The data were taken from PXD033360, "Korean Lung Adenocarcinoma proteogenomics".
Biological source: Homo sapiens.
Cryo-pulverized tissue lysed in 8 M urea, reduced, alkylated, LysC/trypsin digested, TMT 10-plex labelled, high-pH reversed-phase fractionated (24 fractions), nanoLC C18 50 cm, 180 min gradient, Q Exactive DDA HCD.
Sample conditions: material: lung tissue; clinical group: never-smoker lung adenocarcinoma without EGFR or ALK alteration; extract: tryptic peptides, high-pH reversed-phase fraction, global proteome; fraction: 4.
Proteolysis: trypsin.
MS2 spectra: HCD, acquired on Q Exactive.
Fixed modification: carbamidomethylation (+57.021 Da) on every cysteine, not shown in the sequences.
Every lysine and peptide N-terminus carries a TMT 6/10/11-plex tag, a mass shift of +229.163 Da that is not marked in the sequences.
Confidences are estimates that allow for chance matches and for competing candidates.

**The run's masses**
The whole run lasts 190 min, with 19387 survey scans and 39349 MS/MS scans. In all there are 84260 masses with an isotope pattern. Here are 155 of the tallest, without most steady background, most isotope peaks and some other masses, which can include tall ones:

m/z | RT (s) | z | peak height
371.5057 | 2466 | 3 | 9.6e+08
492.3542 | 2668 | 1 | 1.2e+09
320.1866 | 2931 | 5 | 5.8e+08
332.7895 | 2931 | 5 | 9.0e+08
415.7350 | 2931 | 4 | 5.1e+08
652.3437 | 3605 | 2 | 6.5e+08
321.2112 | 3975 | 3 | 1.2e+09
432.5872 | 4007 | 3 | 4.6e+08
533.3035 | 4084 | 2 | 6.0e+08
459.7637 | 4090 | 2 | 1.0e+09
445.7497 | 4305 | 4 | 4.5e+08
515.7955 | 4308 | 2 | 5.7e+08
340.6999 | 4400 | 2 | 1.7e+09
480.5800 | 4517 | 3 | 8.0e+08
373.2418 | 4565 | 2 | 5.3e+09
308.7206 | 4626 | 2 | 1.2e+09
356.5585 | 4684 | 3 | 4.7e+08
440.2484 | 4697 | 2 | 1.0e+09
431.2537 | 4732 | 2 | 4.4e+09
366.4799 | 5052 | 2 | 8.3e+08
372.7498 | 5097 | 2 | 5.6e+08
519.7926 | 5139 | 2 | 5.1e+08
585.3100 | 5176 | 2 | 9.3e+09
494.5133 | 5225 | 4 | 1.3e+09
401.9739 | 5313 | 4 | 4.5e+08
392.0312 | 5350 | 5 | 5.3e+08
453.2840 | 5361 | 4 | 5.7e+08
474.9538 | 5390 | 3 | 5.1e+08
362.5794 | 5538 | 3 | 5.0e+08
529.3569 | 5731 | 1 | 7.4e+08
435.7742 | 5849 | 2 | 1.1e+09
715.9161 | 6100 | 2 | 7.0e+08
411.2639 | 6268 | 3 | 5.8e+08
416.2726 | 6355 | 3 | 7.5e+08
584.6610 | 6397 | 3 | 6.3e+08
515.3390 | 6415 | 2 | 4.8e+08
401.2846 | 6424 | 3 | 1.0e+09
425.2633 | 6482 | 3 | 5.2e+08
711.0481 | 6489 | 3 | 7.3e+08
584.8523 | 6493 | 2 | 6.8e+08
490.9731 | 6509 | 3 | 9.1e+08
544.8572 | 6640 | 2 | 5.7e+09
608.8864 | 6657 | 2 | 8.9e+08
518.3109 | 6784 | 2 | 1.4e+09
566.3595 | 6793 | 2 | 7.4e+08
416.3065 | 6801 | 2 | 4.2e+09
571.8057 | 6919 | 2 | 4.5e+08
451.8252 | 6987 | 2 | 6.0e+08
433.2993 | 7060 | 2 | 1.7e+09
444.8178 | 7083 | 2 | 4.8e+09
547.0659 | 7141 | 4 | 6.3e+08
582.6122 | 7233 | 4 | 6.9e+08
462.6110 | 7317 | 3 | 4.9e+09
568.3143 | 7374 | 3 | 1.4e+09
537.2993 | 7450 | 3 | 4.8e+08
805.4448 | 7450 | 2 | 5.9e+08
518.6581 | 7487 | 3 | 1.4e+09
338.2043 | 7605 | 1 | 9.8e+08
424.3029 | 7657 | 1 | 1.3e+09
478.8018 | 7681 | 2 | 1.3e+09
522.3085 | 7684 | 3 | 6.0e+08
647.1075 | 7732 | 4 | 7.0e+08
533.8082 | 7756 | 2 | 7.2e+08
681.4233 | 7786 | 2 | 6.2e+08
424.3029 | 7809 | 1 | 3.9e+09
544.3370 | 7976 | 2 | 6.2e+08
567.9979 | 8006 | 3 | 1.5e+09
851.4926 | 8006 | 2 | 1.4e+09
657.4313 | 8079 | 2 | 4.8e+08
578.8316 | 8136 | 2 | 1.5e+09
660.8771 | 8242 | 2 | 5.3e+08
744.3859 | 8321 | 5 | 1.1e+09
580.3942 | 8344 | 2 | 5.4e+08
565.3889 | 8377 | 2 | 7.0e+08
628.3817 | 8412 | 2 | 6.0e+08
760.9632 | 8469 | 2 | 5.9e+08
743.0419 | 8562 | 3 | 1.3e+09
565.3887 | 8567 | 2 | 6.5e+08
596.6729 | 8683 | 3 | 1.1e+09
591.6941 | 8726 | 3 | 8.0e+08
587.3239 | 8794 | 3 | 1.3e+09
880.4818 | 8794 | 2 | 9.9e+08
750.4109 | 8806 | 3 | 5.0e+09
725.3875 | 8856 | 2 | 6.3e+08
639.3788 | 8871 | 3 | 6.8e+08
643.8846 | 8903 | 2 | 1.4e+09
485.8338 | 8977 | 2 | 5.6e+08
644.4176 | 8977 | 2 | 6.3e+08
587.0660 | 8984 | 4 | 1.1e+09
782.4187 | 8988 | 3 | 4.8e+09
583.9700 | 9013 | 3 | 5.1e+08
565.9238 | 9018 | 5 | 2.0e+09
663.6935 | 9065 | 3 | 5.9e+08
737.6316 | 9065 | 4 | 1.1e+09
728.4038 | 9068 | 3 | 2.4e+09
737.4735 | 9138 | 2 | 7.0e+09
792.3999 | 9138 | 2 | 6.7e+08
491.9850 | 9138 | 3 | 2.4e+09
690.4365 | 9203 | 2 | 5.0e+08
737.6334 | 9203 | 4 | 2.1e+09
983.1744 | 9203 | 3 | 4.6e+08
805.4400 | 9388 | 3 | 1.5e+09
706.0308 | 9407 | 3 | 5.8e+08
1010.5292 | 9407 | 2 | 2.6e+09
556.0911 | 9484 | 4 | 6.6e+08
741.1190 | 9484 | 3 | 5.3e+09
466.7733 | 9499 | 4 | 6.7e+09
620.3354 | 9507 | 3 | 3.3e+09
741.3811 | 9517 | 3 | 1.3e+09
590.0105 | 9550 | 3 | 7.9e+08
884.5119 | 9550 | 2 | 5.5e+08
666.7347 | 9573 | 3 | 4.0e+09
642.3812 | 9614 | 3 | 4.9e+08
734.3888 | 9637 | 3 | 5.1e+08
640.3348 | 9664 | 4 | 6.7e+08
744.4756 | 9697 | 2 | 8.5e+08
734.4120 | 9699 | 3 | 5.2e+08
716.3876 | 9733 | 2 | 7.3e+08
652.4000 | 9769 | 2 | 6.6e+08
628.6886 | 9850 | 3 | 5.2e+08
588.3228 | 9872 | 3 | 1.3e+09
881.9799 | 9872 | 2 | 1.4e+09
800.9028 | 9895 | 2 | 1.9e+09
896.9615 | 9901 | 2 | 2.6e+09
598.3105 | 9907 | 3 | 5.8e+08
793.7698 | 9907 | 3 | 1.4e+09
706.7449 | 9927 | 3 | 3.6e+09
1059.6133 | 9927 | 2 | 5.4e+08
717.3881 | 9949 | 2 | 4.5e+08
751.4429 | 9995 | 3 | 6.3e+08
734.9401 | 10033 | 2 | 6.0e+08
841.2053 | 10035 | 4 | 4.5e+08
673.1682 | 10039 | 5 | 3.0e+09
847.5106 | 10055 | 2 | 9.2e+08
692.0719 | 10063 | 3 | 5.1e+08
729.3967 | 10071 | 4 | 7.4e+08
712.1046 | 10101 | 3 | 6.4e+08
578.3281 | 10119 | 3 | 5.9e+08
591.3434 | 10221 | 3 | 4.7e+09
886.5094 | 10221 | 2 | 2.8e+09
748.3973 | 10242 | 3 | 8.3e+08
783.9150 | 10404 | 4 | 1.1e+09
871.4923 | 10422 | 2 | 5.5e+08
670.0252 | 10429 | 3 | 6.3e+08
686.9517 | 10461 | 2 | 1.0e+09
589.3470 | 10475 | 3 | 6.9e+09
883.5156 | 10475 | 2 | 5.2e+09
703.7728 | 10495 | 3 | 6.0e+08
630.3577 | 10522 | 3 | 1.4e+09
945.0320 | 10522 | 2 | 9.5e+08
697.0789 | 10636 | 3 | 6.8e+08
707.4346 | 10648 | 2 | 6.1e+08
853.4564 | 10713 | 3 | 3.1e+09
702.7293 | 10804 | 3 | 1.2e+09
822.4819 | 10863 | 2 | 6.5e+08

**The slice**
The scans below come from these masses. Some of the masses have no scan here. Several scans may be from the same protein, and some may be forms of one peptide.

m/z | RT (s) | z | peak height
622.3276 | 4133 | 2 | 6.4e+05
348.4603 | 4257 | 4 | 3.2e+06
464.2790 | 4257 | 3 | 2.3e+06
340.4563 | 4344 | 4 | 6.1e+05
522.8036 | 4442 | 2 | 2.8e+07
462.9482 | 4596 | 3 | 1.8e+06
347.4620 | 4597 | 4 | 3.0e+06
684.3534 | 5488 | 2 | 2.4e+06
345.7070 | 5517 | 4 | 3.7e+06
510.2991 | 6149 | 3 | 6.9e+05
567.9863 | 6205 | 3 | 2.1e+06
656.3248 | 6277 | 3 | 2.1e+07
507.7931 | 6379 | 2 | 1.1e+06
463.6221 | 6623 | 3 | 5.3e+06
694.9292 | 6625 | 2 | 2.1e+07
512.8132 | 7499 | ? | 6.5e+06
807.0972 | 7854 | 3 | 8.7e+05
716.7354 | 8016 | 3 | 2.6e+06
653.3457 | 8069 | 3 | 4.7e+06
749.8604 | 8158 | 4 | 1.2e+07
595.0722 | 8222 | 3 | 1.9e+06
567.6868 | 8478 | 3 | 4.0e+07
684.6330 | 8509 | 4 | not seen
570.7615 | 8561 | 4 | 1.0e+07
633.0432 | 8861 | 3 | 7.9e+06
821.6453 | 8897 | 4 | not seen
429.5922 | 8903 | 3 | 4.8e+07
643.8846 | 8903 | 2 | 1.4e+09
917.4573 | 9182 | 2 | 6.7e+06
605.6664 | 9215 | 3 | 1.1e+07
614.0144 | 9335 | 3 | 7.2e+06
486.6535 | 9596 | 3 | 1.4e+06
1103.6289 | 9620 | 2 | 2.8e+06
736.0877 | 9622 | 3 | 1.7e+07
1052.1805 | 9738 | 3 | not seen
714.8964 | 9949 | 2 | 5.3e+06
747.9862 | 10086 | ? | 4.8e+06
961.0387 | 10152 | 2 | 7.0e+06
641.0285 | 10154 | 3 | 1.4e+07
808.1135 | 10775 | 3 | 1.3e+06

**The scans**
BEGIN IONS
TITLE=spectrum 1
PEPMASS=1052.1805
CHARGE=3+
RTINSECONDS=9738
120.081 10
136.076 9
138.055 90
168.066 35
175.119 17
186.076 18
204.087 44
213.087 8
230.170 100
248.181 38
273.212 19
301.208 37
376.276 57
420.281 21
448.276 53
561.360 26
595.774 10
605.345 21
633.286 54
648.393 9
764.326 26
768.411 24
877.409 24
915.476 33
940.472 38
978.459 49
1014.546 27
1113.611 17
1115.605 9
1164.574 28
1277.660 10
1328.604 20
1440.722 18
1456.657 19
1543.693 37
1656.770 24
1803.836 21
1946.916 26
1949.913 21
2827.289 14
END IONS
Best match: CQDMIM[+15.9949]TELTNAGDDVVVFYNDK at M+2 - strong
Protein: Inositol 1,4,5-trisphosphate-gated calcium channel ITPR3 (ITPR3, Q14573)
Peak identities: F immonium 120.081 | Y immonium 136.076 | tag ion 230.170 | y1 376.276 | y3 605.345 | b3 633.286 | b4 764.326 | y4 768.411 | b5 877.409 | y5 915.476 | y6 1014.546 | y7 1113.611

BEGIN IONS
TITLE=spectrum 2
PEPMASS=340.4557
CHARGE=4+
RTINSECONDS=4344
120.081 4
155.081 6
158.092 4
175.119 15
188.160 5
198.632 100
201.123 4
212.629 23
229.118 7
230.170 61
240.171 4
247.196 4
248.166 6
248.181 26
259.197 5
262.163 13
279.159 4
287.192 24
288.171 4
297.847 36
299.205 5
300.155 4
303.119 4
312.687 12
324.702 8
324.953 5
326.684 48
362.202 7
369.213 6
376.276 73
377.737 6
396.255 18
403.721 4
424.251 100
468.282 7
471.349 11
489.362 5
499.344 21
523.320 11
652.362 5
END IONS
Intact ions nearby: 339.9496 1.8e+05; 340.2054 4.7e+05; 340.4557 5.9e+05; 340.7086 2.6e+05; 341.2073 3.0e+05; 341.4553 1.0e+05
Best match: GHVEAM[+15.9949]LK - strong
Protein: Ras and Rab interactor 2 (RIN2, Q8WYP3)
Peak identities: internal VE-CO 201.123 | b2++ 212.629 | internal VE 229.118 | tag ion 230.170 | a1 259.197 | b3++ 262.163 | b1 287.192 | internal VEA 300.155 | b4++ 326.684 | b5++ 362.202 | y1 376.276 | a2 396.255 | b2 424.251 | y2-H2O 471.349 | y2 489.362 | b3 523.320 | b4 652.362

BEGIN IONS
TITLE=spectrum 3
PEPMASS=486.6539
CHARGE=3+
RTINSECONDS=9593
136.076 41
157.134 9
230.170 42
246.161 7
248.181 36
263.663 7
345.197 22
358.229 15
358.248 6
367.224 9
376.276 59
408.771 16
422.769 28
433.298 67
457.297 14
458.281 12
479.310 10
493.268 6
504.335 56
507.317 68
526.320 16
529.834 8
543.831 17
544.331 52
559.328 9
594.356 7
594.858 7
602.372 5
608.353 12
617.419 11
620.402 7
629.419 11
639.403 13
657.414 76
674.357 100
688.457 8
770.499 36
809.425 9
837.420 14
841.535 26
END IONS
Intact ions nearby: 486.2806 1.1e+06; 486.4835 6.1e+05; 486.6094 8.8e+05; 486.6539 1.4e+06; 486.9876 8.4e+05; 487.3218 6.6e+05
Best match: QVSLLALAGK - very strong
Protein: Calponin-2 (CNN2, Q99439)
Peak identities: tag ion 230.170 | b1 358.229 | y1 376.276 | y2 433.298 | b2 457.297 | y3 504.335 | b3-H2O 526.320 | b3 544.331 | y4 617.419 | a4 629.419 | b4-H2O 639.403 | b4 657.414 | y5 688.457 | b5 770.499 | b6 841.535

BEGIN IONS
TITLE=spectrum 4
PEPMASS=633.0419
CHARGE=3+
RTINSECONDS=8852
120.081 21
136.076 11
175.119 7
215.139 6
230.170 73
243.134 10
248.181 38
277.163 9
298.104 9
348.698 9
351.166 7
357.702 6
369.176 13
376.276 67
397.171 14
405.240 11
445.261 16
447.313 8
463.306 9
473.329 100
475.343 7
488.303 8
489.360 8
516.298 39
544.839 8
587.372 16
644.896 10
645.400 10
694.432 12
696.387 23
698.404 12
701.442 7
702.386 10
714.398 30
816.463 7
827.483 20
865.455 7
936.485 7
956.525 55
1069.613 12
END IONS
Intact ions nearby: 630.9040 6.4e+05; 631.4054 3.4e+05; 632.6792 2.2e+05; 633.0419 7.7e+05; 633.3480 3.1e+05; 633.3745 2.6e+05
Best match: SQAPTLELLQNPK - very strong
Protein: E3 ubiquitin-protein ligase TRIM4 (TRIM4, Q9C037)
Peak identities: internal TL 215.139 | tag ion 230.170 | internal LE 243.134 | y1 376.276 | b2 445.261 | y2 473.329 | a3 488.303 | b3 516.298 | y3 587.372 | b5-H2O 696.387 | y4-NH3 698.404 | b5 714.398 | b6 827.483 | b7 956.525 | b8 1069.613

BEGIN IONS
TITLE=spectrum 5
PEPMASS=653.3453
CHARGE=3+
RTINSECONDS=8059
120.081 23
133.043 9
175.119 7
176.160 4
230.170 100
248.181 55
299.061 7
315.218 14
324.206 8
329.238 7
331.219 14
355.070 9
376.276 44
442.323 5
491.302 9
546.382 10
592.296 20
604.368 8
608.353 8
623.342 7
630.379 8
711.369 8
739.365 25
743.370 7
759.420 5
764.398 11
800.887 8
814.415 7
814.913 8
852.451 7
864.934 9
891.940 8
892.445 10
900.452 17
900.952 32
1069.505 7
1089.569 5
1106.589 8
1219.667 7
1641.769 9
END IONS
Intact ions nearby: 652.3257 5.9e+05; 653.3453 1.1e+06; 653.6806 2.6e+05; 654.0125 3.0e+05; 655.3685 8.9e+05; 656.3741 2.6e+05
Best match: TTCFICGLERDK - very strong
Protein: Inositol 1,4,5-trisphosphate-gated calcium channel ITPR3 (ITPR3, Q14573) (or a close relative)
Peak identities: F immonium 120.081 | C(cam) immonium 133.043 | tag ion 230.170 | y3++ 324.206 | b1 331.219 | y1 376.276 | y2 491.302 | b3 592.296 | y3-NH3 630.379 | a4 711.369 | b4 739.365 | y4-NH3 759.420 | y11++ 814.415 | y11++ isotope 814.913 | b5 852.451 | b7 1069.505 | y7-NH3 1089.569 | y7 1106.589 | y8 1219.667

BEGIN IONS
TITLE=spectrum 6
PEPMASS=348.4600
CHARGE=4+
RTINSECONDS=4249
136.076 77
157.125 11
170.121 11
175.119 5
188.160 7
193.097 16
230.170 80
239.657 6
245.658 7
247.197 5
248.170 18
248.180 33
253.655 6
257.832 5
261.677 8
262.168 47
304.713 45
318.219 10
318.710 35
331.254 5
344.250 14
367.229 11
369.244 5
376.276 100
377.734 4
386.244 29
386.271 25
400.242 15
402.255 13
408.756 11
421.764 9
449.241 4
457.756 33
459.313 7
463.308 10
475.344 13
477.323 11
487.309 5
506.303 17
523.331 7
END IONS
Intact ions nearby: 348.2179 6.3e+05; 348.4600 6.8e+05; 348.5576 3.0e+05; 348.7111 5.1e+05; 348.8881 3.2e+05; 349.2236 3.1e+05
Best match: RHIYDTK - very strong
Protein: Calponin-2 (CNN2, Q99439)
Peak identities: Y immonium 136.076 | tag ion 230.170 | b2-NH3++ 253.655 | b2++ 262.168 | b3++ 318.710 | y1 376.276 | b1 386.271 | b4++ 400.242 | b5-NH3++ 449.241 | b5++ 457.756 | y2-H2O 459.313 | y2 477.323 | b2-NH3 506.303 | b2 523.331

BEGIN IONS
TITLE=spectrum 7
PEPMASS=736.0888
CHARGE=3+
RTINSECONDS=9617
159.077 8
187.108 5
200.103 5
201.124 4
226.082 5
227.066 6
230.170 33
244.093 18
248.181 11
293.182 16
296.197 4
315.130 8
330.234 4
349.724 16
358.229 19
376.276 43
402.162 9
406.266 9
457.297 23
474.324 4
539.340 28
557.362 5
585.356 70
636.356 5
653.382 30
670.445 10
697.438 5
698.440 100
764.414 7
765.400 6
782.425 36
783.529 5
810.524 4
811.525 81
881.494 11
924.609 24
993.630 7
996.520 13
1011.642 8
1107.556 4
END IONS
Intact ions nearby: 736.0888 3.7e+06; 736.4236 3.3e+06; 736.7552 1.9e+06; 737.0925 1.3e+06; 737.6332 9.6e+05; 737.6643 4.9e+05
Best match: QVQLLISAQDVENYK - very strong
Protein: Inositol 1,4,5-trisphosphate-gated calcium channel ITPR3 (ITPR3, Q14573)
Peak identities: internal SA 159.077 | internal AQ 200.103 | internal IS 201.124 | tag ion 230.170 | internal QD 244.093 | internal AQD 315.130 | a1 330.234 | b1 358.229 | y1 376.276 | internal SAQD 402.162 | b2 457.297 | y2 539.340 | a3 557.362 | b3 585.356 | y3-NH3 636.356 | y3 653.382 | a4 670.445 | b4 698.440 | y4-H2O 764.414 | y4-NH3 765.400 | y4 782.425 | a5 783.529 | b5 811.525 | y5 881.494 | b6 924.609 | b7-H2O 993.630 | y6 996.520 | b7 1011.642 | y7-NH3 1107.556

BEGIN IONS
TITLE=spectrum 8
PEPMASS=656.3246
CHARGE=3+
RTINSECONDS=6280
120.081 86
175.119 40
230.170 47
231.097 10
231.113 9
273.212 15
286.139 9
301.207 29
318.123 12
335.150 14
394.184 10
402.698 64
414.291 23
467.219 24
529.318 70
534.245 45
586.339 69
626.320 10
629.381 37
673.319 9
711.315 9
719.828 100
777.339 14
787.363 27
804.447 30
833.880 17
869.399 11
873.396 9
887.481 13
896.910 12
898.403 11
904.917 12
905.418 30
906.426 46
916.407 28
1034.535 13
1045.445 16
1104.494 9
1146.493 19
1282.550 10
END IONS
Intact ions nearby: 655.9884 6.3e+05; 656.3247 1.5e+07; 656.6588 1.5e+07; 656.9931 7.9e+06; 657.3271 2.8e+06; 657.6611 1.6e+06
Best match: ALDGAFTEENRAQCR - very strong
Protein: Talin-1 (TLN1, Q9Y490)
Peak identities: F immonium 120.081 | y1 175.119 | tag ion 230.170 | internal TE 231.097 | a1 273.212 | internal LDG 286.139 | b1 301.207 | y2-NH3 318.123 | y2 335.150 | y6-NH3++ 394.184 | y6++ 402.698 | b2 414.291 | y7++ 467.219 | b3 529.318 | y4 534.245 | b4 586.339 | y5-NH3 673.319 | y12-NH3++ 711.315 | y12++ 719.828 | y13++ 777.339 | y6-NH3 787.363 | b6 804.447 | y14++ 833.880 | b7-H2O 887.481 | y7-NH3 916.407 | b8 1034.535 | y8-NH3 1045.445 | y9-NH3 1146.493

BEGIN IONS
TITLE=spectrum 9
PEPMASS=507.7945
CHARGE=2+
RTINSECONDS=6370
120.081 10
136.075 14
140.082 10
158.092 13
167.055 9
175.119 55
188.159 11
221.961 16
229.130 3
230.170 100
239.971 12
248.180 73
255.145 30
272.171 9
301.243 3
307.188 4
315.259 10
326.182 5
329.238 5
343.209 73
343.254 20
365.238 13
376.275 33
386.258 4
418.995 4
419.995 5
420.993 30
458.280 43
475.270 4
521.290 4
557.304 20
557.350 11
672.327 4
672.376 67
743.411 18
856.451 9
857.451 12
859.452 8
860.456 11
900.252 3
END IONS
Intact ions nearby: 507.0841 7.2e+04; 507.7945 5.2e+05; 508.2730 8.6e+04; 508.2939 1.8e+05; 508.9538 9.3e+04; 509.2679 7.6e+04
Best match: LDVDAPR - very strong
Protein: SEC14-like protein 1 (SEC14L1, Q92503)
Peak identities: y1-NH3 158.092 | y1 175.119 | tag ion 230.170 | y2-NH3 255.145 | y2 272.171 | a1 315.259 | y3-NH3 326.182 | y3 343.209 | b1 343.254 | b2 458.280 | y5 557.304 | b3 557.350 | y6 672.327 | b4 672.376 | b5 743.411

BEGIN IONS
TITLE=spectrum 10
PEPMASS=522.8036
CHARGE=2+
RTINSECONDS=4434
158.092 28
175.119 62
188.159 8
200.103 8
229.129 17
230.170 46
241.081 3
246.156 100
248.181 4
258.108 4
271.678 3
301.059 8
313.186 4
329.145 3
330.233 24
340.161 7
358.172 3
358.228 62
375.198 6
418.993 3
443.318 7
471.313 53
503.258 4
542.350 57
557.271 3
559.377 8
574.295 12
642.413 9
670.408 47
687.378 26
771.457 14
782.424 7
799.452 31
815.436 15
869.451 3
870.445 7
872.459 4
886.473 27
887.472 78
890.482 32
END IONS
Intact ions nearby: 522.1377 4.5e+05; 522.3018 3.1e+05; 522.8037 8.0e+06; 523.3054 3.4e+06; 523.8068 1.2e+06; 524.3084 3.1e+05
Best match: QLAQEAR - very strong
Protein: Inositol 1,4,5-trisphosphate-gated calcium channel ITPR3 (ITPR3, Q14573) (or a close relative)
Peak identities: y1-NH3 158.092 | y1 175.119 | internal AQ 200.103 | y2-NH3 229.129 | tag ion 230.170 | y2 246.156 | internal QE 258.108 | internal LAQ 313.186 | internal AQE 329.145 | a1 330.233 | y3-NH3 358.172 | b1 358.228 | y3 375.198 | a2 443.318 | b2 471.313 | y4 503.258 | b3 542.350 | y5-NH3 557.271 | y5 574.295 | a4 642.413 | b4 670.408 | y6 687.378 | a5 771.457 | b5-NH3 782.424 | b5 799.452

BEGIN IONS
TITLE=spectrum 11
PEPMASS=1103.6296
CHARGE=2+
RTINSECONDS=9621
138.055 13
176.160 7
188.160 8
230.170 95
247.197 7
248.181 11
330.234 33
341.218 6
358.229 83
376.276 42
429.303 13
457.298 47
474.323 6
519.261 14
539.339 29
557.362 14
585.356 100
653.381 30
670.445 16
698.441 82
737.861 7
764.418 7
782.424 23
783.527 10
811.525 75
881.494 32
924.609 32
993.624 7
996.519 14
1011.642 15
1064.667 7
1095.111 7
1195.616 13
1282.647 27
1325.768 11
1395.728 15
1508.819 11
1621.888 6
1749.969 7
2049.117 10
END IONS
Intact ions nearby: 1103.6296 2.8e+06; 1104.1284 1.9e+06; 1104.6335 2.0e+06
Same neutral mass as scan 7, at another charge and at about the same time. Shared peaks include that scan's b6, b7, y1, y2, y3, y4, y5 and y6.
Best match: QVQLLISAQDVENYK - very strong
Protein: Inositol 1,4,5-trisphosphate-gated calcium channel ITPR3 (ITPR3, Q14573)
Peak identities: tag ion 230.170 | a1 330.234 | internal VQL 341.218 | b1 358.229 | y1 376.276 | a2 429.303 | b2 457.298 | y2 539.339 | a3 557.362 | b3 585.356 | y3 653.381 | a4 670.445 | b4 698.441 | y4-H2O 764.418 | y4 782.424 | a5 783.527 | b5 811.525 | y5 881.494 | b6 924.609 | b7-H2O 993.624 | y6 996.519 | b7 1011.642 | b8-H2O 1064.667 | p-NH3++ 1095.111 | y8 1195.616 | y9 1282.647 | b10 1325.768 | y10 1395.728 | y11 1508.819 | y12 1621.888 | y13 1749.969

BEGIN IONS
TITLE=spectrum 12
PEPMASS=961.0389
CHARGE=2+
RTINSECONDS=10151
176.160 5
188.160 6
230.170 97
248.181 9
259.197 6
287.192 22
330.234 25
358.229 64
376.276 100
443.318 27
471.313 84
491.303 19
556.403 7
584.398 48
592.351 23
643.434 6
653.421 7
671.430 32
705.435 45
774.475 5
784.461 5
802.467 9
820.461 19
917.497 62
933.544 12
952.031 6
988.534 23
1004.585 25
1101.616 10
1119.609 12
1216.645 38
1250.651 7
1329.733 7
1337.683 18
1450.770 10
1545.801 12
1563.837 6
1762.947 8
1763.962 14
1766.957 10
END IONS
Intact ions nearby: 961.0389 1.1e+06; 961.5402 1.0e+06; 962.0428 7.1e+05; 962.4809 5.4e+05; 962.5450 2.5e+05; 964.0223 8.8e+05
Best match: GALLSMDALDLTDK - very strong
Protein: Apoptosis-associated speck-like protein containing a CARD (PYCARD, Q9ULZ3)
Peak identities: tag ion 230.170 | a1 259.197 | b1 287.192 | a2 330.234 | b2 358.229 | y1 376.276 | a3 443.318 | b3 471.313 | y2 491.303 | a4 556.403 | b4 584.398 | y3 592.351 | a5 643.434 | b5-H2O 653.421 | b5 671.430 | y4 705.435 | a6 774.475 | b6-H2O 784.461 | b6 802.467 | y5 820.461 | b7 917.497 | y6 933.544 | p-H2O++ 952.031 | b8 988.534 | y7 1004.585 | b9 1101.616 | y8 1119.609 | b10 1216.645 | y9 1250.651 | b11 1329.733 | y10 1337.683 | y11 1450.770 | b13 1545.801

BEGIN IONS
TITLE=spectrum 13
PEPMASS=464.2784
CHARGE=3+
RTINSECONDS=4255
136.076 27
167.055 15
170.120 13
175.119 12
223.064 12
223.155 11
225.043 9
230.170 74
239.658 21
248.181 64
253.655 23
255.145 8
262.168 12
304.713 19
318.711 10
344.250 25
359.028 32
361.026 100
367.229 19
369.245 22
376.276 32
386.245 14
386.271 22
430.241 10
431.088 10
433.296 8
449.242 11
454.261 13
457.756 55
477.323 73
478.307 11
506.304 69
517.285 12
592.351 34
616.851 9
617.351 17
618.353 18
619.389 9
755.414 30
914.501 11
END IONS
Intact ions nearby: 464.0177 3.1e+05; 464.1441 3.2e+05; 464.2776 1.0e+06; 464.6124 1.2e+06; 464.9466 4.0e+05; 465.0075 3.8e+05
The same neutral mass as scan 6, in a different charge state and at about the same time. The peaks in common include that scan's b1, b2++, b3++, b5++, y1 and y2.
Best match: RHIYDTK - very strong
Protein: Calponin-2 (CNN2, Q99439)
Peak identities: Y immonium 136.076 | tag ion 230.170 | b2-NH3++ 253.655 | b2++ 262.168 | b3++ 318.711 | y1 376.276 | b1 386.271 | b5-NH3++ 449.242 | b5++ 457.756 | y2 477.323 | b2-NH3 506.304 | y3 592.351 | b3-NH3 619.389 | y4 755.414 | b5 914.501

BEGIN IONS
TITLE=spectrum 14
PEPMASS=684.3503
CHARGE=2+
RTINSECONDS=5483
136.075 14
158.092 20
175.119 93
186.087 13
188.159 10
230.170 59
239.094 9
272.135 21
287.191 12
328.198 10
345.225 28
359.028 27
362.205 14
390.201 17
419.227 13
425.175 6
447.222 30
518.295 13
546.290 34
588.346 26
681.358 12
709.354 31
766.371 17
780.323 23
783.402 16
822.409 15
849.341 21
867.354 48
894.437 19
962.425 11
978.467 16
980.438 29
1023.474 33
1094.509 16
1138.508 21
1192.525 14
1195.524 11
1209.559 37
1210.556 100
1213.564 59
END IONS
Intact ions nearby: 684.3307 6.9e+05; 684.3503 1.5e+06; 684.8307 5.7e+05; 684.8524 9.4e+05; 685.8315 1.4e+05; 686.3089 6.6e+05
Best match: GCVYGQEAVR - very strong
Protein: Fatty-acid amide hydrolase 1 (FAAH, O00519)
Peak identities: Y immonium 136.075 | y1-NH3 158.092 | y1 175.119 | tag ion 230.170 | b1 287.191 | y3-NH3 328.198 | y3 345.225 | a2 419.227 | b2 447.222 | a3 518.295 | b3 546.290 | a4 681.358 | b4 709.354 | b5 766.371 | y7 822.409 | b6 894.437 | b7 1023.474 | b8 1094.509

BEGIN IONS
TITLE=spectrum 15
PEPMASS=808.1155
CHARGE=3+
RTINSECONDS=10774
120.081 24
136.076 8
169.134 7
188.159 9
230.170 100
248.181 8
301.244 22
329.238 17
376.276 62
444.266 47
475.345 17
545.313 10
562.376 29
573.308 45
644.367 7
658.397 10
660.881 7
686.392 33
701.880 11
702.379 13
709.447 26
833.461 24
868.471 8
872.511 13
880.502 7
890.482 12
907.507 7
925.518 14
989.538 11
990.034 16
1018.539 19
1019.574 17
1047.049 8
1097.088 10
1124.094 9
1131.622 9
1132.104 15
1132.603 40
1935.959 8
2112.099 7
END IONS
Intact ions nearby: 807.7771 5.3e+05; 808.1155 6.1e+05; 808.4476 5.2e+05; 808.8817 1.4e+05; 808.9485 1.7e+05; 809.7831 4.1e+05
Best match: VDEIFGQLRDFYFSVK at M+1 - very strong
Protein: H/ACA ribonucleoprotein complex subunit 1 (GAR1, Q9NY12)
Peak identities: F immonium 120.081 | Y immonium 136.076 | tag ion 230.170 | a1 301.244 | b1 329.238 | y1 376.276 | b2 444.266 | y2 475.345 | a3 545.313 | y3 562.376 | b3 573.308 | b9++ 644.367 | a4 658.397 | b4 686.392 | b10++ 701.880 | b10++ isotope 702.379 | y4 709.447 | b5 833.461 | y12++ 868.471 | y5 872.511 | b6 890.482 | y14++ 989.538 | y14++ isotope 990.034 | b7 1018.539 | y6 1019.574 | y15++ 1047.049 | b8 1131.622

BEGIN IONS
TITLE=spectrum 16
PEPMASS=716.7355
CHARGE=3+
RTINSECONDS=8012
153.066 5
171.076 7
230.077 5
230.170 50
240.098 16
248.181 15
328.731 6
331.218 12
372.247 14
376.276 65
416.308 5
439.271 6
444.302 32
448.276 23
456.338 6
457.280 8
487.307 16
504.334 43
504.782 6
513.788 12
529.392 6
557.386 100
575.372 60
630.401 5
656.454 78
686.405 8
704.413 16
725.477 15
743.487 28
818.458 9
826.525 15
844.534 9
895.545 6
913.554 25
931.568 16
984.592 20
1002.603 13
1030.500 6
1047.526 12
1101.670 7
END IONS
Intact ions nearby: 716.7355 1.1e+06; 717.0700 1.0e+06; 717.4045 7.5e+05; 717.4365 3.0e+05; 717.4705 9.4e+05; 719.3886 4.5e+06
Best match: TLLVSTSAVDNNEAQK - very strong
Protein: RNA-binding protein 26 (RBM26, Q5T8P6)
Peak identities: internal DN 230.077 | tag ion 230.170 | b1 331.218 | y1 376.276 | a2 416.308 | b2 444.302 | y2-NH3 487.307 | y2 504.334 | a3 529.392 | b3 557.386 | y3 575.372 | b4 656.454 | y4-H2O 686.405 | y4 704.413 | b5-H2O 725.477 | b5 743.487 | y5 818.458 | b6-H2O 826.525 | b6 844.534 | b7-H2O 913.554 | b7 931.568 | b8-H2O 984.592 | b8 1002.603 | y7-NH3 1030.500 | y7 1047.526 | b9 1101.670

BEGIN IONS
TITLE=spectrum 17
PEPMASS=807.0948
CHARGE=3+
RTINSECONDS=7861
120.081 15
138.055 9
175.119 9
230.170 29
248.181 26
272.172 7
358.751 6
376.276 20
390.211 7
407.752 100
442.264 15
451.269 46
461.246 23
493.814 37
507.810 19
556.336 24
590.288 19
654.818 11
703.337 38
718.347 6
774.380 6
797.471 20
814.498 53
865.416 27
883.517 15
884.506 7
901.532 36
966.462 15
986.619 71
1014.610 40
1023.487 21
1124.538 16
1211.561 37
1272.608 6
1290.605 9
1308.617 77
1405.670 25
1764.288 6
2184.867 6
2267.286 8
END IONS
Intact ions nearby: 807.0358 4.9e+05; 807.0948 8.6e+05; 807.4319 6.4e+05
Best match: RLLSDSLPPSTGTFQEAQSR - very strong
Protein: Talin-1 (TLN1, Q9Y490)
Peak identities: F immonium 120.081 | y1 175.119 | tag ion 230.170 | y3 390.211 | b5++ 407.752 | b6-H2O++ 442.264 | b6++ 451.269 | y4 461.246 | b7++ 507.810 | b8++ 556.336 | y5 590.288 | y12++ 654.818 | y13++ 703.337 | y6 718.347 | b5-NH3 797.471 | b5 814.498 | y7 865.416 | b6-H2O 883.517 | b6-NH3 884.506 | b6 901.532 | y8 966.462 | a7 986.619 | b7 1014.610 | y9 1023.487 | y10 1124.538 | y11 1211.561 | y12-H2O 1290.605 | y12 1308.617 | y13 1405.670

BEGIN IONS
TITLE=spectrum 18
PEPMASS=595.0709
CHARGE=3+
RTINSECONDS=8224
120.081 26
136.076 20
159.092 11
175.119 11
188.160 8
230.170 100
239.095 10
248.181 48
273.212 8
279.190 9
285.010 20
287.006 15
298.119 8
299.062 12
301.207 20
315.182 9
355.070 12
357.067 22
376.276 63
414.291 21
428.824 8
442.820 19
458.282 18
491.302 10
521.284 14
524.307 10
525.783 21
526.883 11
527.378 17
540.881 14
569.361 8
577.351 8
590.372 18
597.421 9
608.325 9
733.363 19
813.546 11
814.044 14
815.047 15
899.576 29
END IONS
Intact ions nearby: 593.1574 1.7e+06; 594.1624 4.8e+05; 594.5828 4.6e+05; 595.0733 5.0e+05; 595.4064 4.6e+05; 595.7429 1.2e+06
Best match: AIIKPVIVDK - very strong
Protein: Leucine zipper protein 1 (LUZP1, Q86V48)
Peak identities: tag ion 230.170 | a1 273.212 | b1 301.207 | y1 376.276 | b2 414.291 | b4++ 442.820 | y2 491.302 | internal PVIVD 524.307 | b3 527.378 | b6++ 540.881 | y3 590.372 | b7++ 597.421 | y6 899.576

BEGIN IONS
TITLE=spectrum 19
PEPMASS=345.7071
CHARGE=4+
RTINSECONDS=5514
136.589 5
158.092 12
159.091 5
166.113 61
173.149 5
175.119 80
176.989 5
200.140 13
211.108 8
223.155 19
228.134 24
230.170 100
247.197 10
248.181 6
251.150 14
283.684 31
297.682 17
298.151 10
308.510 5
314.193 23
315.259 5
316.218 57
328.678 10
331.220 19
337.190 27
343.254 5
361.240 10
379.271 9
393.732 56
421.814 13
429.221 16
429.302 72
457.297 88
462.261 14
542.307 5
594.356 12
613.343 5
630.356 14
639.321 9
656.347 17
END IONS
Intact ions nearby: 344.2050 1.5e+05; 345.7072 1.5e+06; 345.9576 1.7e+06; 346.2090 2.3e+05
Best match: NIHLNLDRR - very strong
Protein: RNA-binding protein 8A (RBM8A, Q9Y5S9)
Peak identities: y1-NH3 158.092 | y2++ 166.113 | y1 175.119 | internal LN-CO 200.140 | internal IH-CO 223.155 | internal LN 228.134 | tag ion 230.170 | internal IH 251.150 | b3++ 297.682 | y7+++ 308.510 | y2-NH3 314.193 | a1 316.218 | y5-NH3++ 328.678 | y2 331.220 | y5++ 337.190 | y6++ 393.732 | y3-NH3 429.221 | a2 429.302 | b2 457.297 | y7++ 462.261 | y4-NH3 542.307 | b3 594.356 | y5-NH3 656.347

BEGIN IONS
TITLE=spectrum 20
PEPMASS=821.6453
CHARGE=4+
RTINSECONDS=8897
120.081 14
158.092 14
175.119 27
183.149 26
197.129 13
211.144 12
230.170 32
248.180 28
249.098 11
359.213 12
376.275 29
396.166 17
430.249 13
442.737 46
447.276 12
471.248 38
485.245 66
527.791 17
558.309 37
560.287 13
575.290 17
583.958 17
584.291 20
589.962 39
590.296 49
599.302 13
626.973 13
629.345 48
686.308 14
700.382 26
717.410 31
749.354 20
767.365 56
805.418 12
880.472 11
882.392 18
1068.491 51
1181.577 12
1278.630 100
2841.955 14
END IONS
Best match: EAQAAM[+15.9949]EGLNGQDLM[+15.9949]GQPISVDWCFVR - strong
Protein: RNA-binding protein 8A (RBM8A, Q9Y5S9)
Peak identities: F immonium 120.081 | y1-NH3 158.092 | y1 175.119 | internal PI-CO 183.149 | internal PI 211.144 | tag ion 230.170 | b1 359.213 | b2 430.249 | b3 558.309 | b4 629.345 | b5 700.382 | y5 767.365 | y6 882.392 | y8 1068.491 | y9 1181.577 | y10 1278.630

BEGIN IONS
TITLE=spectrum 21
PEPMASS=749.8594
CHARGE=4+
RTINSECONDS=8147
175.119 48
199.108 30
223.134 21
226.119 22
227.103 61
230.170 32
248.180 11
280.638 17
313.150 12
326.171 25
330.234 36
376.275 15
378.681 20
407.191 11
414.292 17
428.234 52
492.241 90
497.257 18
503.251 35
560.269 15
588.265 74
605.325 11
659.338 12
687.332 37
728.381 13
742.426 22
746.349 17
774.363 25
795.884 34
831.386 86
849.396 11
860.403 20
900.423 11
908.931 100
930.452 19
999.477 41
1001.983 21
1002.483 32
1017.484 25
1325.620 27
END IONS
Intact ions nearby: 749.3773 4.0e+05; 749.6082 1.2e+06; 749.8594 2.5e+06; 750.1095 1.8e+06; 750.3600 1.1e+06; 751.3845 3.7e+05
Best match: MDCVSGLSVPEVLEEDRELDSTER at M+2 - strong
Protein: Inositol 1,4,5-trisphosphate-gated calcium channel ITPR3 (ITPR3, Q14573)
Peak identities: y1 175.119 | tag ion 230.170 | internal VPE 326.171 | y4 492.241 | y8++ 503.251 | y12++ 746.349 | y13++ 795.884 | y7-H2O 831.386 | y7 849.396 | y14++ 860.403 | y15-NH3++ 900.423 | y15++ 908.931 | y17++ 1001.983 | y17++ isotope 1002.483

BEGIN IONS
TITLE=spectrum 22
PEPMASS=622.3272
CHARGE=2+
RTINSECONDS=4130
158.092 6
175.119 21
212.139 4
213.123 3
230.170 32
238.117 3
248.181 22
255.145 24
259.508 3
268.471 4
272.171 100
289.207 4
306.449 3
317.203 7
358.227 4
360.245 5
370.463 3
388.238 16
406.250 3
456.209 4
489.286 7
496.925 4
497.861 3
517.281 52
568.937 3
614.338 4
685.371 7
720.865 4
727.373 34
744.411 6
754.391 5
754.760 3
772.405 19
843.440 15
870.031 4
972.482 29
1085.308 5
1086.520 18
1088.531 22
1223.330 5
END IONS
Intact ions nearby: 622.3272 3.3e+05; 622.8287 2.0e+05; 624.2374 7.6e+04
Best match: SAQ[+0.9840]PASAEPR - very strong
Protein: Talin-1 (TLN1, Q9Y490)
Peak identities: y1-NH3 158.092 | y1 175.119 | tag ion 230.170 | y2-NH3 255.145 | y2 272.171 | a1 289.207 | b1 317.203 | a2 360.245 | b2 388.238 | internal PASAE 456.209 | a3 489.286 | b3 517.281 | b4 614.338 | b5 685.371 | y7 727.373 | a6 744.411 | b6-H2O 754.391 | b6 772.405 | b7 843.440 | b8 972.482

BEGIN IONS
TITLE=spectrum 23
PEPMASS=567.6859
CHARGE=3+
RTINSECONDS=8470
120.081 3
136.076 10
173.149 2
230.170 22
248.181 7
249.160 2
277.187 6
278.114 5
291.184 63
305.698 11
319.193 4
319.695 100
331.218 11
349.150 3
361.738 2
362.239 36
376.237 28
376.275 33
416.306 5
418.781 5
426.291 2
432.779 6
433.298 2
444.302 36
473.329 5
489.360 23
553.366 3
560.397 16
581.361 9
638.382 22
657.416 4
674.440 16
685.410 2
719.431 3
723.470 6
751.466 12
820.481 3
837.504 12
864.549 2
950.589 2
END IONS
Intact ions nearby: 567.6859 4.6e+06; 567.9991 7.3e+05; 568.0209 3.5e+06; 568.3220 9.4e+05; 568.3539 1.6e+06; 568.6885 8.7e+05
Best match: TIHGLIYNALK - very strong
Protein: Serine/threonine-protein phosphatase 2A 56 kDa regulatory subunit delta isoform (PPP2R5D, Q14738) (or a close relative)
Peak identities: Y immonium 136.076 | tag ion 230.170 | internal YN 278.114 | b3++ 291.184 | b4++ 319.695 | b1 331.218 | internal YNA 349.150 | b5++ 376.237 | y1 376.275 | a2 416.306 | b2-H2O 426.291 | b6++ 432.779 | b2 444.302 | y2 489.360 | a3 553.366 | y3 560.397 | b3 581.361 | b4 638.382 | y4-NH3 657.416 | y4 674.440 | a5 723.470 | b5 751.466 | y5-NH3 820.481 | y5 837.504 | b6 864.549 | y6 950.589

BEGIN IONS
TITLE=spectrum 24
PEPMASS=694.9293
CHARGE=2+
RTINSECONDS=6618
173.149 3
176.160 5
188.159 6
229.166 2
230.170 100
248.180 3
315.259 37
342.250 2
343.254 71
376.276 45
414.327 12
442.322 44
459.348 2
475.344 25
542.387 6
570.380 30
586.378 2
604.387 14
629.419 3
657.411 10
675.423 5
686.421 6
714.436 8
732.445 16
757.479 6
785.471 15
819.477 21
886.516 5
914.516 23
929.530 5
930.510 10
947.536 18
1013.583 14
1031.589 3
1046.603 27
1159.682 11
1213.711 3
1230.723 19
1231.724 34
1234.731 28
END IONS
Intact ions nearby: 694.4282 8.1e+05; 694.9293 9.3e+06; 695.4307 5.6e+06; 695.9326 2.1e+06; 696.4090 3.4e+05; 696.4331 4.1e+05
Best match: LVQSGAEVK - very strong
Protein: Immunoglobulin heavy variable 1-2 (IGHV1-2, P23083) (or a close relative)
Peak identities: tag ion 230.170 | a1 315.259 | b1 343.254 | y1 376.276 | a2 414.327 | b2 442.322 | y2 475.344 | a3 542.387 | b3 570.380 | y3-H2O 586.378 | y3 604.387 | a4 629.419 | b4 657.411 | y4 675.423 | p-NH3++ 686.421 | b5 714.436 | y5 732.445 | a6 757.479 | b6 785.471 | y6 819.477 | a7 886.516 | b7 914.516 | y7-H2O 929.530 | y7-NH3 930.510 | y7 947.536 | b8 1013.583 | y8 1046.603

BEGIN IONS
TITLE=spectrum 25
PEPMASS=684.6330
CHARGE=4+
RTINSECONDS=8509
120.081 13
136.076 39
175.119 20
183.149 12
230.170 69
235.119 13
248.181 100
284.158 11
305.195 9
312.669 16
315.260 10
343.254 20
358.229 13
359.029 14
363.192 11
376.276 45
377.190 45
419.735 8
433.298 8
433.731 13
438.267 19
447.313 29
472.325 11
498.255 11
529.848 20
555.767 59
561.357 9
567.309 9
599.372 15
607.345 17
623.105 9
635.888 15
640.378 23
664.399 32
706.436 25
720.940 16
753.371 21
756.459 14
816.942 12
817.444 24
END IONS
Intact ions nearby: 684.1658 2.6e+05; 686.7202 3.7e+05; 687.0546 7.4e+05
Best match: AHEGEIEDLALGPDGKLVTVGR at M+1 - very strong
Protein: Guanine nucleotide-exchange factor SEC12 (PREB, Q9HCU5)
Peak identities: y1 175.119 | tag ion 230.170 | b3++ 284.158 | b4++ 312.669 | b5++ 377.190 | b6++ 433.731 | b2 438.267 | b7++ 498.255 | y8++ 529.848 | b8++ 555.767 | b3 567.309 | y10++ 635.888 | y11++ 664.399 | y12++ 720.940 | b5 753.371 | y13++ 756.459

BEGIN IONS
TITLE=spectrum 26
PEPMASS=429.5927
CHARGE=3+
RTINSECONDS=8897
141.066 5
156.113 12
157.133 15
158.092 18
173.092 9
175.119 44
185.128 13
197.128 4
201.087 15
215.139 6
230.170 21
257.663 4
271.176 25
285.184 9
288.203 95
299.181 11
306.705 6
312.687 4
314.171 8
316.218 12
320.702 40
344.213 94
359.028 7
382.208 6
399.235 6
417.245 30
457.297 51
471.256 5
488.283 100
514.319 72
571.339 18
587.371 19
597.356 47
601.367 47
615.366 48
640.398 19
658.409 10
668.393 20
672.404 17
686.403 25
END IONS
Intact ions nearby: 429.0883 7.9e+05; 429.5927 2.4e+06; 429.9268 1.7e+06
Best match: NLGTALAELR - very strong
Protein: Talin-1 (TLN1, Q9Y490)
Peak identities: internal AL-CO 157.133 | y1-NH3 158.092 | internal TA 173.092 | y1 175.119 | internal AL 185.128 | internal AE 201.087 | tag ion 230.170 | y2-NH3 271.176 | y2 288.203 | internal LAE 314.171 | a1 316.218 | b1 344.213 | y3-H2O 399.235 | y3 417.245 | b2 457.297 | y4-NH3 471.256 | y4 488.283 | b3 514.319 | a4 587.371 | b4-H2O 597.356 | y5 601.367 | b4 615.366 | a5 658.409 | b5-H2O 668.393 | y6 672.404 | b5 686.403

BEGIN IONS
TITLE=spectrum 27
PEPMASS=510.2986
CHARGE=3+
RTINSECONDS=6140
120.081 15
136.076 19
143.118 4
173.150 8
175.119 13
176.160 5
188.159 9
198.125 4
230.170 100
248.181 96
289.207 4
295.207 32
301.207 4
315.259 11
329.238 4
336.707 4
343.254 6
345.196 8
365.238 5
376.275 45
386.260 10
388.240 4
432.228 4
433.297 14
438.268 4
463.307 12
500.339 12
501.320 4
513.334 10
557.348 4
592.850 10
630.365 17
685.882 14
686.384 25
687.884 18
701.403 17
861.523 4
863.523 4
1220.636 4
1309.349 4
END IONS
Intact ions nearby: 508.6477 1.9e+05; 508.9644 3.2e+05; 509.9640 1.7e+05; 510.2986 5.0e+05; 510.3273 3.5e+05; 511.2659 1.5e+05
Best match: TGLEAISNHK at M+1 - moderate; TGLEAISN[+0.9840]HK - very weak
Either deamidation, or the instrument picked a heavier isotope.
Protein: SPARC-like protein 1 (SPARCL1, Q14515)
Peak identities, assuming the first: tag ion 230.170 | y1 376.275 | b2 388.240 | b3 501.320 | y2 513.334 | b4 630.365 | b5 701.403

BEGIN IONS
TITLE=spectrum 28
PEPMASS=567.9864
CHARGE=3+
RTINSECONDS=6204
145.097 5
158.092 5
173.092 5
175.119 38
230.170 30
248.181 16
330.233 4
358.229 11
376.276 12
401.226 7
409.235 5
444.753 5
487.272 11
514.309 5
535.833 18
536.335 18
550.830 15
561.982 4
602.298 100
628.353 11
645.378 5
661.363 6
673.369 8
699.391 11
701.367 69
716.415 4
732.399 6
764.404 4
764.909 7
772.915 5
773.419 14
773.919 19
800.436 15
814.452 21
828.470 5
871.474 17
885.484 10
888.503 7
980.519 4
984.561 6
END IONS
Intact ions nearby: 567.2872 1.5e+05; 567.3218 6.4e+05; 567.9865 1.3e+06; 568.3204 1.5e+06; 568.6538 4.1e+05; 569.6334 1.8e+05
Best match: QEDVIATANLSRR - very strong
Protein: Talin-1 (TLN1, Q9Y490)
Peak identities: internal AT-CO 145.097 | y1-NH3 158.092 | internal AT 173.092 | y1 175.119 | tag ion 230.170 | a1 330.233 | b1 358.229 | y3-NH3 401.226 | y7++ 409.235 | y8++ 444.753 | b2 487.272 | y4-NH3 514.309 | y10++ 550.830 | p-H2O+++ 561.982 | b3 602.298 | y5-NH3 628.353 | y5 645.378 | a4 673.369 | y6-NH3 699.391 | b4 701.367 | y6 716.415 | y7-NH3 800.436 | b5 814.452 | y8-NH3 871.474 | b6 885.484 | y8 888.503 | y9-NH3 984.561

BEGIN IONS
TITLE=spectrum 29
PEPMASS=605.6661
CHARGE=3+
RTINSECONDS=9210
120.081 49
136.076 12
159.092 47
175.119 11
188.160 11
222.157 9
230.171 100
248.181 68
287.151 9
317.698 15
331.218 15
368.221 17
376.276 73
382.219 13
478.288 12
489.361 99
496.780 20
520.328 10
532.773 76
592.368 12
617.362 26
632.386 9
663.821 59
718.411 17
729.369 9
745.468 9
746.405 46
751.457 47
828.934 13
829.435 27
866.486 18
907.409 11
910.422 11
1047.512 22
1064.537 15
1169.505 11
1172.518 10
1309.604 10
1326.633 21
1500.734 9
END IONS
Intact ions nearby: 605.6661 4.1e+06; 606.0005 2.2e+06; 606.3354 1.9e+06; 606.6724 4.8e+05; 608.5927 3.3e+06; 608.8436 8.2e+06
Best match: TFREWDFDLK - very strong
Protein: Translation machinery-associated protein 16 (TMA16, Q96EY4)
Peak identities: F immonium 120.081 | W immonium 159.092 | tag ion 230.171 | b3++ 317.698 | b1 331.218 | y1 376.276 | b4++ 382.219 | b2 478.288 | y2 489.361 | b6++ 532.773 | b3-NH3 617.362 | b8++ 663.821 | b4-NH3 746.405 | y4 751.457 | y5 866.486 | b6-NH3 1047.512 | b6 1064.537 | b8-NH3 1309.604 | b8 1326.633

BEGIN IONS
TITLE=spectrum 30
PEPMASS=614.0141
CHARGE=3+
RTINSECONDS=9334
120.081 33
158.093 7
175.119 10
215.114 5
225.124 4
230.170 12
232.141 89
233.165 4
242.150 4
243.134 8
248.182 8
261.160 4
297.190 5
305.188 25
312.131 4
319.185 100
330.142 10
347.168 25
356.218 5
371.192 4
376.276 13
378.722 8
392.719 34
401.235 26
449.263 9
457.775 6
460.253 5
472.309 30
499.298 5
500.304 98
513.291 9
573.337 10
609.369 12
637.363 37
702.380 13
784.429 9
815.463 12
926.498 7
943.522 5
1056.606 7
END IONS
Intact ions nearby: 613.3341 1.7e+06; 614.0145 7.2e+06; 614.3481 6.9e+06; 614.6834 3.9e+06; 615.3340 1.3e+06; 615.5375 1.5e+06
Best match: NGVHFLQLELIN[+0.9840]GR - very strong
Protein: Guanine nucleotide-exchange factor SEC12 (PREB, Q9HCU5)
Peak identities: F immonium 120.081 | y1-NH3 158.093 | y1 175.119 | y2-NH3 215.114 | internal LE-H2O 225.124 | tag ion 230.170 | y2 232.141 | internal FL-CO 233.165 | internal LQ 242.150 | internal LE 243.134 | internal FL 261.160 | b4++ 319.185 | y3-NH3 330.142 | y3 347.168 | internal LEL 356.218 | internal QLE 371.192 | b5++ 392.719 | b2 401.235 | b6++ 449.263 | y4 460.253 | a3 472.309 | b3 500.304 | b7++ 513.291 | y5 573.337 | a4 609.369 | b4 637.363 | y6 702.380 | b5 784.429 | y7 815.463 | y8-NH3 926.498 | y8 943.522 | y9 1056.606

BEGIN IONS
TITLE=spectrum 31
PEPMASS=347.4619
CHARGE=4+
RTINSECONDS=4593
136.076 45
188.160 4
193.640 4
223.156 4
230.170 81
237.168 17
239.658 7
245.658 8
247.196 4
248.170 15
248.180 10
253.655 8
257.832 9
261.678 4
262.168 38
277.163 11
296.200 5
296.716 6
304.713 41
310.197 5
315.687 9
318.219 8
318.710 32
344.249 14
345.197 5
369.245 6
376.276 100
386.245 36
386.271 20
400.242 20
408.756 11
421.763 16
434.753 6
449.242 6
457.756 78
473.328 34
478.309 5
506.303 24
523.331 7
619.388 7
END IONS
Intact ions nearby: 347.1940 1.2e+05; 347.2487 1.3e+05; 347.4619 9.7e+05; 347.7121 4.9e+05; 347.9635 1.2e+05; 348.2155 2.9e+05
Best match: RHLYDPK - very strong
Protein: Calponin-2 (CNN2, Q99439) (or a close relative)
Peak identities: Y immonium 136.076 | b1++ 193.640 | tag ion 230.170 | y2++ 237.168 | b2-NH3++ 253.655 | b2++ 262.168 | b3-NH3++ 310.197 | b3++ 318.710 | y1 376.276 | b1 386.271 | b4++ 400.242 | b5-NH3++ 449.242 | b5++ 457.756 | y2 473.328 | b2-NH3 506.303 | b2 523.331 | b3-NH3 619.388

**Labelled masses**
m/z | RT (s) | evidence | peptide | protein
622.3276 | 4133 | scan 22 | SAQ[+0.9840]PASAEPR | TLN1
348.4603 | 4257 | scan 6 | RHIYDTK | CNN2
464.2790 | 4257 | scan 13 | RHIYDTK | CNN2
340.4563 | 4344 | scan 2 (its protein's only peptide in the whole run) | GHVEAM[+15.9949]LK | RIN2 (rests on one peptide)
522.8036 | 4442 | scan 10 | QLAQEAR | ITPR3 (or a close relative)
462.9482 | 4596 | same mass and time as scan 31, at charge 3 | RHLYDPK | CNN2 (or a close relative)
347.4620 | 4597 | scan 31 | RHLYDPK | CNN2 (or a close relative)
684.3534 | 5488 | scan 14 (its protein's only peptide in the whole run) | GCVYGQEAVR | FAAH (rests on one peptide)
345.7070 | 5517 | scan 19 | NIHLNLDRR | RBM8A
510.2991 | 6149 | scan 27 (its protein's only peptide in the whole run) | TGLEAISNHK at M+1 (uncertain) | SPARCL1 (rests on one peptide)
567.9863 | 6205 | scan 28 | QEDVIATANLSRR | TLN1
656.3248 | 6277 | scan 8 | ALDGAFTEENRAQCR | TLN1
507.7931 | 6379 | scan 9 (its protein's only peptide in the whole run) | LDVDAPR | SEC14L1 (rests on one peptide)
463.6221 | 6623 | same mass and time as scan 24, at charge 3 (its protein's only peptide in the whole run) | LVQSGAEVK | IGHV1-2 (or a close relative) (rests on one peptide)
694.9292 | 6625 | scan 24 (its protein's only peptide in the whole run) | LVQSGAEVK | IGHV1-2 (or a close relative) (rests on one peptide)
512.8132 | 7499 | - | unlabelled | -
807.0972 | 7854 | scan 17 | RLLSDSLPPSTGTFQEAQSR | TLN1
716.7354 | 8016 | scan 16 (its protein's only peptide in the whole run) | TLLVSTSAVDNNEAQK | RBM26 (rests on one peptide)
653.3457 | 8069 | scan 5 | TTCFICGLERDK | ITPR3 (or a close relative)
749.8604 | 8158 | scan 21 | MDCVSGLSVPEVLEEDRELDSTER at M+2 | ITPR3
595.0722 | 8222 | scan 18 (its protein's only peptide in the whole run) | AIIKPVIVDK | LUZP1 (rests on one peptide)
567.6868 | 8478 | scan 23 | TIHGLIYNALK | PPP2R5D (or a close relative)
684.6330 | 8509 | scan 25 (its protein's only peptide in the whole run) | AHEGEIEDLALGPDGKLVTVGR at M+1 | PREB (rests on one peptide)
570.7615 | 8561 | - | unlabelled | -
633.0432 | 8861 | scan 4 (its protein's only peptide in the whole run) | SQAPTLELLQNPK | TRIM4 (rests on one peptide)
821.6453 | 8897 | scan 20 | EAQAAM[+15.9949]EGLNGQDLM[+15.9949]GQPISVDWCFVR | RBM8A
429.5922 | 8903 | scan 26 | NLGTALAELR | TLN1
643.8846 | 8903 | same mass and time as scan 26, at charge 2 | NLGTALAELR | TLN1
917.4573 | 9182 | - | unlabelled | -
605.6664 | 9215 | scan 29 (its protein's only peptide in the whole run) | TFREWDFDLK | TMA16 (rests on one peptide)
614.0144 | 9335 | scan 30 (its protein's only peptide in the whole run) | NGVHFLQLELIN[+0.9840]GR | PREB (rests on one peptide)
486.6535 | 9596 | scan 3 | QVSLLALAGK | CNN2
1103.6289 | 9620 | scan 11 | QVQLLISAQDVENYK | ITPR3
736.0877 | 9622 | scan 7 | QVQLLISAQDVENYK | ITPR3
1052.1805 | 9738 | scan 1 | CQDMIM[+15.9949]TELTNAGDDVVVFYNDK at M+2 | ITPR3
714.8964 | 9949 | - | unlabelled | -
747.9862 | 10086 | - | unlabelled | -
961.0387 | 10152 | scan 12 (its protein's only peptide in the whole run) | GALLSMDALDLTDK | PYCARD (rests on one peptide)
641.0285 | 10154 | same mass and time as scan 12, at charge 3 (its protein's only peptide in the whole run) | GALLSMDALDLTDK | PYCARD (rests on one peptide)
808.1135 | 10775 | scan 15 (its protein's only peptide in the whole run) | VDEIFGQLRDFYFSVK at M+1 | GAR1 (rests on one peptide)

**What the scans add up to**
- Scans 1, 5, 7, 10, 11 and 21: 5 peptides of Inositol 1,4,5-trisphosphate-gated calcium channel ITPR3 (ITPR3, Q14573). These scans cover residues 710-716, 1094-1108, 1317-1339, 2430-2453 and 2536-2547 of its 2671 residues. 2 of the peptides could also come from a close relative.
- Scans 3, 6, 13 and 31: 3 peptides of Calponin-2 (CNN2, Q99439). These scans cover residues 121-130, 188-194 and 228-234 of its 309 residues. 1 of the peptides could also come from a close relative.
- Scans 8, 17, 22, 26 and 28: 5 peptides of Talin-1 (TLN1, Q9Y490). These scans cover residues 625-634, 1026-1035, 1222-1241, 1545-1559 and 2198-2210 of its 2541 residues.
- Scans 19 and 20: 2 peptides of RNA-binding protein 8A (RBM8A, Q9Y5S9). These scans cover residues 101-109 and 126-152 of its 174 residues.
- Scans 25 and 30: 2 peptides of Guanine nucleotide-exchange factor SEC12 (PREB, Q9HCU5). These scans cover residues 43-56 and 194-215 of its 417 residues.